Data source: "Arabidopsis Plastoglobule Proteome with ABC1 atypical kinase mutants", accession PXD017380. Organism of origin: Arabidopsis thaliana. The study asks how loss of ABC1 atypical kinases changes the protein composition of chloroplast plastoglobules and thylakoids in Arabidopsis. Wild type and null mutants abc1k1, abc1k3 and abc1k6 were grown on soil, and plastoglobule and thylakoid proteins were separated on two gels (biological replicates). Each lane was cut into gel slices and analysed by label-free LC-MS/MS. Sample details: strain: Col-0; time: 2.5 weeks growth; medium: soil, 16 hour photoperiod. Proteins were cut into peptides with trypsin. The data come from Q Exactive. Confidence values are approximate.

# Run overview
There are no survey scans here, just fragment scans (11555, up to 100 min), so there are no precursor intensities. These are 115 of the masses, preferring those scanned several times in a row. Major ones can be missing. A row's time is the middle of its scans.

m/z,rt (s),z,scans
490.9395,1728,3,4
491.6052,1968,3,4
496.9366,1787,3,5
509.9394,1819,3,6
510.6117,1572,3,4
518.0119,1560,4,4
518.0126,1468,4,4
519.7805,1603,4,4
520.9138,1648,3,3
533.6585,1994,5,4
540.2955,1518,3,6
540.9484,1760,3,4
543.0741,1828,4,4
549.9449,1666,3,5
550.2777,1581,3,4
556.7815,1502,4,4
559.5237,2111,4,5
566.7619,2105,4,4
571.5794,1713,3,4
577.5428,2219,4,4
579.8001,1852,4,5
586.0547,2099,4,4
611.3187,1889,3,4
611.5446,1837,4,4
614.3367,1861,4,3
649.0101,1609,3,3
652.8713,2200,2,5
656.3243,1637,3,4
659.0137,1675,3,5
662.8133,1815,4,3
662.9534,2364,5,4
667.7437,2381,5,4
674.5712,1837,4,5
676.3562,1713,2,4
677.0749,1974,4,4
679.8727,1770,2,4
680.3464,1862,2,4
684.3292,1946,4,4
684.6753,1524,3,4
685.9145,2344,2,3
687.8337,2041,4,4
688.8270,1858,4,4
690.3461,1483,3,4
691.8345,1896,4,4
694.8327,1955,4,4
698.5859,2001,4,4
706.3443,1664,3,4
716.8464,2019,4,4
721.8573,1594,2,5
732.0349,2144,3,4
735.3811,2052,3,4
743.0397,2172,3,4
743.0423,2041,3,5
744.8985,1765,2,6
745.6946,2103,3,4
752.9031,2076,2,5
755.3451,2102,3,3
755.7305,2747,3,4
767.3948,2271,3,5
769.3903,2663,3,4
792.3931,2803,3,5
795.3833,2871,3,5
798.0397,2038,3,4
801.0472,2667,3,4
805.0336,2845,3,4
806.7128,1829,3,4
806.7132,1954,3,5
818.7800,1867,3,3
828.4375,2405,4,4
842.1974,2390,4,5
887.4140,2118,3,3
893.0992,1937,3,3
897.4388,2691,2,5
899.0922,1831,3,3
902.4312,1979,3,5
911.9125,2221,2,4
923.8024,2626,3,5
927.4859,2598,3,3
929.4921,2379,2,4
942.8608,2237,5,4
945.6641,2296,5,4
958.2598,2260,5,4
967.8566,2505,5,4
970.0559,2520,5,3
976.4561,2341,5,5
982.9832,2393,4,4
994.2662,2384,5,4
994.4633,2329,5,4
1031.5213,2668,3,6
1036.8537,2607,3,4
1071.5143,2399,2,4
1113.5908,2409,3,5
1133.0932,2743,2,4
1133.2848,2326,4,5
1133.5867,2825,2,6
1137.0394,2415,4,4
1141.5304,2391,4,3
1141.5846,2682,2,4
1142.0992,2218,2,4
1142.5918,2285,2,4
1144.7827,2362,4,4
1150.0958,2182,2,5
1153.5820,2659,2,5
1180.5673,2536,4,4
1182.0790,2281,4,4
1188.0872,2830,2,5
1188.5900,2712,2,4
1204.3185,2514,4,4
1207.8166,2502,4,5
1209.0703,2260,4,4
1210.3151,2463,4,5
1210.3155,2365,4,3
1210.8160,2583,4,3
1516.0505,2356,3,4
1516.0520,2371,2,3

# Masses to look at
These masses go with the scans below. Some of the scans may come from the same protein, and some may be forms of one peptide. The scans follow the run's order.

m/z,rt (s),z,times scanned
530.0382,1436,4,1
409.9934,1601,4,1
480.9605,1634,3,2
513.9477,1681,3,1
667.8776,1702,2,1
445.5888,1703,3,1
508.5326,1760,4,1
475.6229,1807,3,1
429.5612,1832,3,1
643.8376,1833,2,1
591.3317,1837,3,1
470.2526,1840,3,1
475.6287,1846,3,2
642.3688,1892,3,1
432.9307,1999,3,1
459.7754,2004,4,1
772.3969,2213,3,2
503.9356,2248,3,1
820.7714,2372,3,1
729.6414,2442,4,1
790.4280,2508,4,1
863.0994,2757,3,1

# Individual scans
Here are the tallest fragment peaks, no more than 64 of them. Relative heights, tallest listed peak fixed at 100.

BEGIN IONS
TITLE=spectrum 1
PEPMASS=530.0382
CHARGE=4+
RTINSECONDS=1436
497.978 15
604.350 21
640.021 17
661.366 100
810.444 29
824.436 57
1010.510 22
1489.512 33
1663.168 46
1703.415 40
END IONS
Assigned peaks:
604.350  y5
661.366  y6 +G
824.436  y7 +Y
1010.510  y8 +W
Call: TVAKPKGPSGSPWYGSDRVK
Est. probability: 60%
Not ruled out: none of these - 40%
Protein: Chlorophyll a-b binding protein 2, chloroplastic (LHCB1.1, P0CJ48) (or a close relative), if the peptide is right

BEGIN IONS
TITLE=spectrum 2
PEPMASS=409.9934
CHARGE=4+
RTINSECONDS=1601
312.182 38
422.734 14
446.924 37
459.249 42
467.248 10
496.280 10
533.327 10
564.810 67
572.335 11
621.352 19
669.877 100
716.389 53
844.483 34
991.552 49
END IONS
Assigned peaks:
312.182  y2 +HR
459.249  y3 +F
572.335  y4 +I
716.389  y6 +GS
844.483  y7 +K
991.552  y8 +F
496.280  y8(2+)
564.810  y9(2+) +H
621.352  y10(2+) +L
669.877  y11(2+) +P
446.924  y11(3+)
Call: LGKPLHFKGSIFHR
Est. probability: 99%
Protein: Peptidyl-prolyl cis-trans isomerase CYP18-4 (CYP18-4, Q42406)

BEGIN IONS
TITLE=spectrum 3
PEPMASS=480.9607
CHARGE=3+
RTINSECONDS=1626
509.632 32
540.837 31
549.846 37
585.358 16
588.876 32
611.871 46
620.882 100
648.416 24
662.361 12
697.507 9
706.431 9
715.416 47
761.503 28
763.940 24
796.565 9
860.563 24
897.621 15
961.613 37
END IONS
Assigned peaks:
648.416  y5
761.503  y6 +I
860.563  y7 +V
961.613  y8 +T
549.846  y9(2+) +H
585.358  y10(2+) +A
620.882  y11(2+) +A
697.507  y6-CH4SO
897.621  y8-CH4SO
540.837  y9-H2O(2+)
611.871  y11-H2O(2+)
662.361  b7-H2O
Call: SIAAHTVILLM(+15.99)KK
Est. probability: 99%
Protein: 2-C-methyl-D-erythritol 2,4-cyclodiphosphate synthase, chloroplastic (ISPF, Q9CAK8)

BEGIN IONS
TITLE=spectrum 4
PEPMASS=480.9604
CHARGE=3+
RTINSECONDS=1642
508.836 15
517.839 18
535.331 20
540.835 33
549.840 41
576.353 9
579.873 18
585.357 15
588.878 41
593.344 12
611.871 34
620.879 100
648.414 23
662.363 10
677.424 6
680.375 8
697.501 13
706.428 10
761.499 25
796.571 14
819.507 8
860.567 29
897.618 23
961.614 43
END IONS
Same precursor as scan 3 and at about the same time. Shared peaks include that scan's y5, y6, y7, y8, y9(2+), y10(2+) and y11(2+).
Assigned peaks:
535.331  y4
648.414  y5 +L
761.499  y6 +I
860.567  y7 +V
961.614  y8 +T
549.840  y9(2+) +H
585.357  y10(2+) +A
620.879  y11(2+) +A
677.424  y12(2+) +I
680.375  b7
697.501  y6-CH4SO
796.571  y7-CH4SO
897.618  y8-CH4SO
517.839  y9-CH4SO(2+)
540.835  y9-H2O(2+)
576.353  y10-H2O(2+)
588.878  y11-CH4SO(2+)
611.871  y11-H2O(2+)
662.363  b7-H2O
Call: SIAAHTVILLM(+15.99)KK
Est. probability: 99%
Protein: 2-C-methyl-D-erythritol 2,4-cyclodiphosphate synthase, chloroplastic (ISPF, Q9CAK8)

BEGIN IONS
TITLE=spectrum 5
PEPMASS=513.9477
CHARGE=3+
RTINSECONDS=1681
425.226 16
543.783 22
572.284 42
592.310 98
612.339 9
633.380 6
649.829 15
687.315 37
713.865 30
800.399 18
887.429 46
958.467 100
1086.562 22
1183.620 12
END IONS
Assigned peaks:
572.284  y4
687.315  y5 +D
800.399  y6 +L
887.429  y7 +S
958.467  y8 +A
1086.562  y9 +K
543.783  y9(2+)
1183.620  y10 +P
592.310  y10(2+)
649.829  y11(2+) +D
713.865  y12(2+) +K
612.339  int. PKASLD
Call: IKDPKASLDFYSR
Est. probability: 99%
Protein: Lactoylglutathione lyase (At1g08110, Q8H0V3)

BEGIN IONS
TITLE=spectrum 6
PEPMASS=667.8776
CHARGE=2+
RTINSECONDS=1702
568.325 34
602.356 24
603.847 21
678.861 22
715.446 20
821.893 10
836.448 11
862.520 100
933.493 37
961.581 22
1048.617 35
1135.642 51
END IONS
Assigned peaks:
602.356  y5
715.446  y6 +I
862.520  y7 +F
961.581  y8 +V
1048.617  y9 +S
1135.642  y10 +S
568.325  y10(2+)
603.847  y11(2+) +A
Call: GAASSVFIKEAVR
Est. probability: 99%
Protein: 2-C-methyl-D-erythritol 2,4-cyclodiphosphate synthase, chloroplastic (ISPF, Q9CAK8)

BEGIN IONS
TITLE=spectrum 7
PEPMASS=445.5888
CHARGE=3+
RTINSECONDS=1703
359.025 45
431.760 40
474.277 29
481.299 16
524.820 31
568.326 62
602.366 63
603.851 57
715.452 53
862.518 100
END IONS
Same neutral mass as scan 6, in a different charge state and at about the same time. Recurring here: that scan's y5, y6, y7, y10(2+) and y11(2+).
Assigned peaks:
474.277  y4
602.366  y5 +K
715.452  y6 +I
862.518  y7 +F
431.760  y7(2+)
481.299  y8(2+) +V
524.820  y9(2+) +S
568.326  y10(2+) +S
603.851  y11(2+) +A
Call: GAASSVFIKEAVR
Est. probability: 99%
Protein: 2-C-methyl-D-erythritol 2,4-cyclodiphosphate synthase, chloroplastic (ISPF, Q9CAK8)

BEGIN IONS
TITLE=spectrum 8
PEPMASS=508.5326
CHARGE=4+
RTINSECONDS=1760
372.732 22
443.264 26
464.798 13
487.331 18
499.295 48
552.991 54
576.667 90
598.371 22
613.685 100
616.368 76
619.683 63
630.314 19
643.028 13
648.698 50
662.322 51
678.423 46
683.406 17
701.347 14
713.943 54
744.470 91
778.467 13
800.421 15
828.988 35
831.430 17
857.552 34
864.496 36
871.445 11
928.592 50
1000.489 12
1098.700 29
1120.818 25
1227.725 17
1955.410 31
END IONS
Assigned peaks:
487.331  y5
616.368  y6 +E
744.470  y7 +K
372.732  y7(2+)
857.552  y8 +I
928.592  y9 +A
464.798  y9(2+)
1098.700  y11 +AV
1227.725  y12 +E
678.423  y13(2+) +K
713.943  y14(2+) +A
778.467  y15(2+) +E
828.988  y16(2+) +T
552.991  y16(3+)
864.496  y17(2+) +A
576.667  y17(3+)
619.683  y18(3+) +E
648.698  y19(3+) +S
598.371  y6-H2O
Call: SSEATEAKEAVAIKEAVAVK
Est. probability: 99%
Protein: hypothetical protein (AT9943_LOCUS759, A0A5S9TFP6)

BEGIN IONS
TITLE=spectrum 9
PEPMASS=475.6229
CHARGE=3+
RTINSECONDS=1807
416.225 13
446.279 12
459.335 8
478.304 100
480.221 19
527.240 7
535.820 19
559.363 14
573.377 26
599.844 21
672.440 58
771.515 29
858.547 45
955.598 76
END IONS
Assigned peaks:
459.335  y4
573.377  y5 +N
672.440  y6 +V
771.515  y7 +V
858.547  y8 +S
955.598  y9 +P
478.304  y9(2+)
535.820  y10(2+) +D
599.844  y12(2+) +GA
Call: LLGADPSVVNLKAK
Est. probability: 99%
Protein: 2-C-methyl-D-erythritol 2,4-cyclodiphosphate synthase, chloroplastic (ISPF, Q9CAK8)

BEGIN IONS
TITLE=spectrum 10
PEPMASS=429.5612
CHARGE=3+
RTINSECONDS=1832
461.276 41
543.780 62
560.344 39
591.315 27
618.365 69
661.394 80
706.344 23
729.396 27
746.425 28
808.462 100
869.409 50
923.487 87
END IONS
Assigned peaks:
461.276  y4
560.344  y5 +V
661.394  y6 +T
808.462  y7 +F
923.487  y8 +D
543.780  y9(2+) +Y
591.315  y10-H2O(2+)
Call: SLYDFTVKDAK
Est. probability: 99%
Protein: Probable phospholipid hydroperoxide glutathione peroxidase 6, mitochondrial (GPX6, O48646)

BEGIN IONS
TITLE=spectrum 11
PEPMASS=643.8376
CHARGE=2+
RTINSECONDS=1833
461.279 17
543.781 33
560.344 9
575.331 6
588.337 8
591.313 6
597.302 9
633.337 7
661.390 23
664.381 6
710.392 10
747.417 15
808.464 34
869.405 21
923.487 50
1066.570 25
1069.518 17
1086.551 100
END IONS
Same neutral mass as scan 10, in a different charge state and at about the same time. Recurring here: scan 10's y4, y5, y6, y7, y8 and y9(2+).
Assigned peaks:
461.279  y4
560.344  y5 +V
661.390  y6 +T
808.464  y7 +F
923.487  y8 +D
1086.551  y9 +Y
543.781  y9(2+)
1069.518  b9
591.313  y10-H2O(2+)
Call: SLYDFTVKDAK
Est. probability: 99%
Protein: Probable phospholipid hydroperoxide glutathione peroxidase 6, mitochondrial (GPX6, O48646)

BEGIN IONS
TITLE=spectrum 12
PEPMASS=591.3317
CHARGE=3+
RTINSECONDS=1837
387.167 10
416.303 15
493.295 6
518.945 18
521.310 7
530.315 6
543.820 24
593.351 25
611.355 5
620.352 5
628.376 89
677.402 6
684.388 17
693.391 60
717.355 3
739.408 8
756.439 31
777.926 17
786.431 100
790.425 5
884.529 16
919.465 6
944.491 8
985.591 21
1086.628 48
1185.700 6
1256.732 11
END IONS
Assigned peaks:
416.303  y3 +LKR
628.376  y5 +PD
756.439  y6 +Q
884.529  y7 +K
985.591  y8 +T
493.295  y8(2+)
1086.628  y9 +T
543.820  y9(2+)
1185.700  y10 +V
593.351  y10(2+)
1256.732  y11 +A
693.391  y12(2+) +E
786.431  y13(2+) +W
611.355  y5-NH3
739.408  y6-NH3
620.352  y11-NH3(2+)
684.388  y12-H2O(2+)
777.926  y13-NH3(2+)
790.425  b14-H2O(2+)
387.167  int. WEA
Call: SLWEAVTTKQPDLKR
Est. probability: 99%
Protein: hypothetical protein (At3g10405, A0A384LNT5)

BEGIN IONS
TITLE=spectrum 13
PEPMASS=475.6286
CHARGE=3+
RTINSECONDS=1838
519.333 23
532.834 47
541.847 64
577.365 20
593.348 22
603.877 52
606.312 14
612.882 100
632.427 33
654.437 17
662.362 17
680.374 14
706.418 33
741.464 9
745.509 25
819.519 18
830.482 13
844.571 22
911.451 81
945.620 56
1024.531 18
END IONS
Against scan 4, this peptide measures about 16.00 Da lighter. The peaks in common include that scan's b7. Shifted by that mass: that scan's y4 to 519.333, y5 to 632.427, y6 to 745.509, y7 to 844.571, y8 to 945.620.
Assigned peaks:
519.333  y4
632.427  y5 +L
745.509  y6 +I
844.571  y7 +V
945.620  y8 +T
541.847  y9(2+) +H
577.365  y10(2+) +A
612.882  y11(2+) +A
680.374  b7
532.834  y9-H2O(2+)
603.877  y11-H2O(2+)
662.362  b7-H2O
Call: SIAAHTVILLMKK
Est. probability: 99%
Protein: 2-C-methyl-D-erythritol 2,4-cyclodiphosphate synthase, chloroplastic (ISPF, Q9CAK8)

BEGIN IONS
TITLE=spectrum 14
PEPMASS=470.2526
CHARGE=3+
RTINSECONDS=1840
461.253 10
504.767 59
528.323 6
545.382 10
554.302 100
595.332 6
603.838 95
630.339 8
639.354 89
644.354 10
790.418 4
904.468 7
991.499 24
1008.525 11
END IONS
Assigned peaks:
461.253  y7(2+)
1008.525  y8 +S
504.767  y8(2+)
554.302  y9(2+) +V
603.838  y10(2+) +V
639.354  y11(2+) +A
528.323  y4-NH3
790.418  y6-NH3
904.468  y7-NH3
991.499  y8-NH3
Call: MAVVSNFDTRLR
Est. probability: 90%
Protein: hypothetical protein (AT9943_LOCUS1224, A0A7G2DWR3)

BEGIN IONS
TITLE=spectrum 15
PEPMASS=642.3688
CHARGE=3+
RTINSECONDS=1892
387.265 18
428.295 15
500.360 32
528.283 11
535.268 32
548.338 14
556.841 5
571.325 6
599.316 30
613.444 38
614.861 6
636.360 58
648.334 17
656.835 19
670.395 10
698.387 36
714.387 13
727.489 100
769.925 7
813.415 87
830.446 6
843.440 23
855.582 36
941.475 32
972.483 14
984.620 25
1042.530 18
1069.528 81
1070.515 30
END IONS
Assigned peaks:
387.265  y3 +VLR
500.360  y4 +L
613.444  y5 +L
727.489  y6 +N
855.582  y7 +K
428.295  y7(2+)
984.620  y8 +E
556.841  y9(2+) +Q
528.283  b4
599.316  b5 +A
698.387  b6 +V
813.415  b7 +D
941.475  b8 +Q
1070.515  b9 +E
656.835  b11(2+) +KN
769.925  b13(2+) +LL
548.338  y9-NH3(2+)
571.325  a5
670.395  a6
636.360  precursor-H2O(3+)
Call: ERIEAVDQEKNLLVLR
Est. probability: 99%
Protein: Bet v I/Major latex protein domain-containing protein (At1g23130, A0A5S9VMU6)

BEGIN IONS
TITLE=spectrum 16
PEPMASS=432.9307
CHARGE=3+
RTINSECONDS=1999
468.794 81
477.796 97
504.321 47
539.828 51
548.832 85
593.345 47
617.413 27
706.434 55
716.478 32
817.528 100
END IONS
Compared with scan 13, this peptide measures about 128.09 Da lighter. Moved by the same mass, divided by the ion's charge: that scan's y5 to 504.321 (y4 here), y6 to 617.413 (y5 here), y7 to 716.478 (y6 here), y8 to 817.528 (y7 here), y9(2+) to 477.796 (y8(2+) here).
Assigned peaks:
504.321  y4
617.413  y5 +I
716.478  y6 +V
817.528  y7 +T
477.796  y8(2+) +H
548.832  y10(2+) +AA
468.794  y8-H2O(2+)
539.828  y10-H2O(2+)
Call: SIAAHTVILLMK
Est. probability: 99%
Protein: 2-C-methyl-D-erythritol 2,4-cyclodiphosphate synthase, chloroplastic (ISPF, Q9CAK8)

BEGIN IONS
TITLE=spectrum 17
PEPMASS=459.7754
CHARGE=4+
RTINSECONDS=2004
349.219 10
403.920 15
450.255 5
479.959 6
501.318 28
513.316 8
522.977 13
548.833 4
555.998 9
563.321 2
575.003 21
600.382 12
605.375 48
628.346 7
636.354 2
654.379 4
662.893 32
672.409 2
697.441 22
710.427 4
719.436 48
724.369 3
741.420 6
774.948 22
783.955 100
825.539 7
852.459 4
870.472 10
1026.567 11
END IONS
Assigned peaks:
501.318  y5
600.382  y6 +V
697.441  y7 +P
349.219  y7(2+)
825.539  y8 +K
548.833  y10(2+) +RD
605.375  y11(2+) +L
403.920  y11(3+)
662.893  y12(2+) +D
719.436  y13(2+) +L
479.959  y13(3+)
783.955  y14(2+) +E
522.977  y14(3+)
555.998  y15(3+) +V
575.003  y16(3+) +G
654.379  y12-NH3(2+)
710.427  y13-H2O(2+)
774.948  y14-H2O(2+)
513.316  int. LRDK
Call: LGVELDLRDKPVGLGVR
Est. probability: 99%
Protein: Peroxiredoxin-2E, chloroplastic (PRXIIE, Q949U7)

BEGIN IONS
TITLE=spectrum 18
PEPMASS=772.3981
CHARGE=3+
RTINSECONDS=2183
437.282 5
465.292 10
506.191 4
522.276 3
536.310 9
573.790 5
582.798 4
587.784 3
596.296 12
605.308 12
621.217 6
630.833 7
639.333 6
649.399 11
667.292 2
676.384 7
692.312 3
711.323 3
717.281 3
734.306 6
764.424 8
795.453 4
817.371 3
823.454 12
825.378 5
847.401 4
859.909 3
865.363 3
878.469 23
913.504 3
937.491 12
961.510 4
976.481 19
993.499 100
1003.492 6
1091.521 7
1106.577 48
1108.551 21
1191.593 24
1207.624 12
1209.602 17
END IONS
Assigned peaks: no ion series assigned
Call: none found

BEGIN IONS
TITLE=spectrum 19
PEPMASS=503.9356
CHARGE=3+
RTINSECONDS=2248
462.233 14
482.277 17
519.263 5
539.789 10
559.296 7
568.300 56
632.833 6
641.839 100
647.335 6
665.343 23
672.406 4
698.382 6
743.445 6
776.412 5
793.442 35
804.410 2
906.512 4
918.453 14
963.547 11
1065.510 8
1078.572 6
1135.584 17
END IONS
Assigned peaks:
665.343  y5
793.442  y6 +K
906.512  y7 +I
963.547  y8 +G
482.277  y8(2+)
1078.572  y9 +D
539.789  y9(2+)
1135.584  y10 +G
568.300  y10(2+)
641.839  y11(2+) +F
698.382  y12(2+) +L
462.233  y4-NH3
776.412  y6-NH3
559.296  y10-H2O(2+)
632.833  y11-H2O(2+)
Call: GGLFGDGIKWNFAK
Est. probability: 99%
Protein: Probable phospholipid hydroperoxide glutathione peroxidase 6, mitochondrial (GPX6, O48646)

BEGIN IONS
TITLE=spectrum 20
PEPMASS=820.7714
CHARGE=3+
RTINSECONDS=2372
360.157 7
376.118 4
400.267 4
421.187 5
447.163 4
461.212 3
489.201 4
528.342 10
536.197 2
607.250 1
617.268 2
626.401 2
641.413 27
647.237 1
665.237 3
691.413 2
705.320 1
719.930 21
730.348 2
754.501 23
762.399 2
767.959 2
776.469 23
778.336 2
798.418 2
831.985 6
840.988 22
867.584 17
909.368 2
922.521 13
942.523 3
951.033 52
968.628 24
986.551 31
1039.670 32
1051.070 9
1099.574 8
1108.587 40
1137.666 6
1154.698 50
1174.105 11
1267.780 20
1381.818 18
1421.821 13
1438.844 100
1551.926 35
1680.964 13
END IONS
Assigned peaks:
400.267  y3 +RPK
641.413  y5 +LQ
754.501  y6 +I
867.584  y7 +L
968.628  y8 +T
1039.670  y9 +A
1154.698  y10 +D
1267.780  y11 +L
1381.818  y12 +N
691.413  y12(2+)
1438.844  y13 +G
719.930  y13(2+)
1551.926  y14 +I
776.469  y14(2+)
1680.964  y15 +E
840.988  y15(2+)
922.521  y16(2+) +Y
951.033  y17(2+) +G
986.551  y18(2+) +A
1051.070  y19(2+) +E
1108.587  y20(2+) +D
1174.105  y21(2+) +M
360.157  b3 +LMD
489.201  b4 +E
617.268  b6 +AG
909.368  b8 +YE
1137.666  y10-NH3
1421.821  y13-NH3
767.959  y14-NH3(2+)
831.985  y15-H2O(2+)
942.523  y17-NH3(2+)
1099.574  y20-H2O(2+)
461.212  a4
376.118  int. MDE
Call: LMDEAGYEIGNLDATLILQRPK
Est. probability: 99%
Protein: 2-C-methyl-D-erythritol 2,4-cyclodiphosphate synthase, chloroplastic (ISPF, Q9CAK8)

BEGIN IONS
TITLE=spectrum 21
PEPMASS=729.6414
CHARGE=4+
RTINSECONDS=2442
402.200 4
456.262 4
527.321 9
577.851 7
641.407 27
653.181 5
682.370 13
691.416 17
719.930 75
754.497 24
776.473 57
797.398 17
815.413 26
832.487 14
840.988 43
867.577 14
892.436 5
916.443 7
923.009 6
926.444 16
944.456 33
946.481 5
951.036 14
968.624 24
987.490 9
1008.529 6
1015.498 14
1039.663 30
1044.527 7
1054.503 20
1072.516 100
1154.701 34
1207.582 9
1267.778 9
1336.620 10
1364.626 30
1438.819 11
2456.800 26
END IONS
Relative to scan 20, this peptide measures about 455.24 Da heavier. The peaks in common include scan 20's y10, y11, y12(2+), y13, y13(2+), y14(2+), y15(2+) and y17(2+). Moved by the same mass: scan 20's b3 to 815.413 (b7 here), b4 to 944.456 (b8 here), b6 to 1072.516 (b10 here), b8 to 1364.626 (b12 here).
Assigned peaks:
641.407  y5
754.497  y6 +I
867.577  y7 +L
968.624  y8 +T
1039.663  y9 +A
1154.701  y10 +D
577.851  y10(2+)
1267.778  y11 +L
691.416  y12(2+) +N
1438.819  y13 +G
719.930  y13(2+)
776.473  y14(2+) +I
840.988  y15(2+) +E
951.036  y17(2+) +GY
456.262  b4
815.413  b7 +LMD
944.456  b8 +E
1015.498  b9 +A
1072.516  b10 +G
1364.626  b12 +YE
832.487  y15-NH3(2+)
682.370  b6-H2O
797.398  b7-H2O
926.444  b8-H2O
1054.503  b10-H2O
1044.527  a10
1336.620  a12
Call: EAVRLMDEAGYEIGNLDATLILQRPK
Est. probability: 99%
Protein: 2-C-methyl-D-erythritol 2,4-cyclodiphosphate synthase, chloroplastic (ISPF, Q9CAK8)

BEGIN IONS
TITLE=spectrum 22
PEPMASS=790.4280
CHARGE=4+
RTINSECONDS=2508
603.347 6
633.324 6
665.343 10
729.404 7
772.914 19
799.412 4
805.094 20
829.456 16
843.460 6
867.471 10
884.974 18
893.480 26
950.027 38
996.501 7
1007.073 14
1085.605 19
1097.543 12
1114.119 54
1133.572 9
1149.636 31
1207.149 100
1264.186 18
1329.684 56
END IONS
Assigned peaks:
603.347  y6
867.471  y8 +TY
996.501  y9 +E
1133.572  y10 +H
1329.684  y12 +PV
665.343  y12(2+)
729.404  y13(2+) +K
772.914  y14(2+) +S
829.456  y15(2+) +L
893.480  y16(2+) +Q
950.027  y17(2+) +L
1085.605  y20(2+) +GTL
1114.119  y21(2+) +G
1149.636  y22(2+) +A
1207.149  y23(2+) +D
805.094  y23(3+)
633.324  b6
884.974  y16-NH3(2+)
Call: AYDGLLLDAGGTLLQLSKPVHETYASLGQK
Est. probability: 99%
Protein: hypothetical protein (AT9943_LOCUS1224, A0A7G2DWR3)

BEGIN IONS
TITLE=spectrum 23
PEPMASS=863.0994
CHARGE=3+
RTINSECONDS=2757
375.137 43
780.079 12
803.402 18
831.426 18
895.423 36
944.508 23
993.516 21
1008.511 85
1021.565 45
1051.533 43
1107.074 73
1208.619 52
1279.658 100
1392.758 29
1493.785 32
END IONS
Assigned peaks:
895.423  y8
1008.511  y9 +L
1208.619  y11 +TV
1279.658  y12 +A
1392.758  y13 +L
1493.785  y14 +T
1107.074  y20(2+)
375.137  b3 +DQM
831.426  y8-CH4SO
944.508  y9-CH4SO
Call: DQMIDTYLNTLATVLGSM(+15.99)EEAKK
Est. probability: 90%
Protein: Multiple organellar RNA editing factor 9, chloroplastic (MORF9, Q9LPZ1)

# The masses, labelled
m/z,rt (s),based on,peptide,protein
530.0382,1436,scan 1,TVAKPKGPSGSPWYGSDRVK (uncertain),"LHCB1.1 (or a close relative), if the peptide is right"
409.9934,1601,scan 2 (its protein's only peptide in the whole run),LGKPLHFKGSIFHR,CYP18-4 (rests on one peptide)
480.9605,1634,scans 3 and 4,SIAAHTVILLM(+15.99)KK,ISPF
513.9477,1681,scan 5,IKDPKASLDFYSR,At1g08110
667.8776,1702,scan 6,GAASSVFIKEAVR,ISPF
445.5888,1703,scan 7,GAASSVFIKEAVR,ISPF
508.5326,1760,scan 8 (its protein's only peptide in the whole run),SSEATEAKEAVAIKEAVAVK,hypothetical protein (A0A5S9TFP6) (rests on one peptide)
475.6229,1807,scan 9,LLGADPSVVNLKAK,ISPF
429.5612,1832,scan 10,SLYDFTVKDAK,GPX6
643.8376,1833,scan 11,SLYDFTVKDAK,GPX6
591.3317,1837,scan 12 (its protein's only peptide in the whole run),SLWEAVTTKQPDLKR,hypothetical protein (A0A384LNT5) (rests on one peptide)
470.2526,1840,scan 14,MAVVSNFDTRLR,hypothetical protein (A0A7G2DWR3)
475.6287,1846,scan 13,SIAAHTVILLMKK,ISPF
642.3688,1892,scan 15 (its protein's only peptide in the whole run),ERIEAVDQEKNLLVLR,Bet v I/Major latex protein domain-containing protein (A0A5S9VMU6) (rests on one peptide)
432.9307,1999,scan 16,SIAAHTVILLMK,ISPF
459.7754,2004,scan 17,LGVELDLRDKPVGLGVR,PRXIIE
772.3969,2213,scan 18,unassigned,-
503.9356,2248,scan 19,GGLFGDGIKWNFAK,GPX6
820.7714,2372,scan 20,LMDEAGYEIGNLDATLILQRPK,ISPF
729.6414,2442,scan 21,EAVRLMDEAGYEIGNLDATLILQRPK,ISPF
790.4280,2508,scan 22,AYDGLLLDAGGTLLQLSKPVHETYASLGQK,hypothetical protein (A0A7G2DWR3)
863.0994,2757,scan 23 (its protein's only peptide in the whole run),DQMIDTYLNTLATVLGSM(+15.99)EEAKK,MORF9 (rests on one peptide)

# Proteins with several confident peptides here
- Scans 3, 4, 6, 7, 9, 13, 16, 20 and 21: 6 peptides of 2-C-methyl-D-erythritol 2,4-cyclodiphosphate synthase, chloroplastic (ISPF, Q9CAK8). These scans cover residues 144-178, 193-206 and 219-231 of its 231 residues.
- Scans 10, 11 and 19: 2 peptides of Probable phospholipid hydroperoxide glutathione peroxidase 6, mitochondrial (GPX6, O48646). These scans cover residues 72-82 and 185-198 of its 232 residues.
- Scans 14 and 22: 2 peptides of hypothetical protein (AT9943_LOCUS1224, A0A7G2DWR3). These scans cover residues 41-70 and 155-166 of its 255 residues.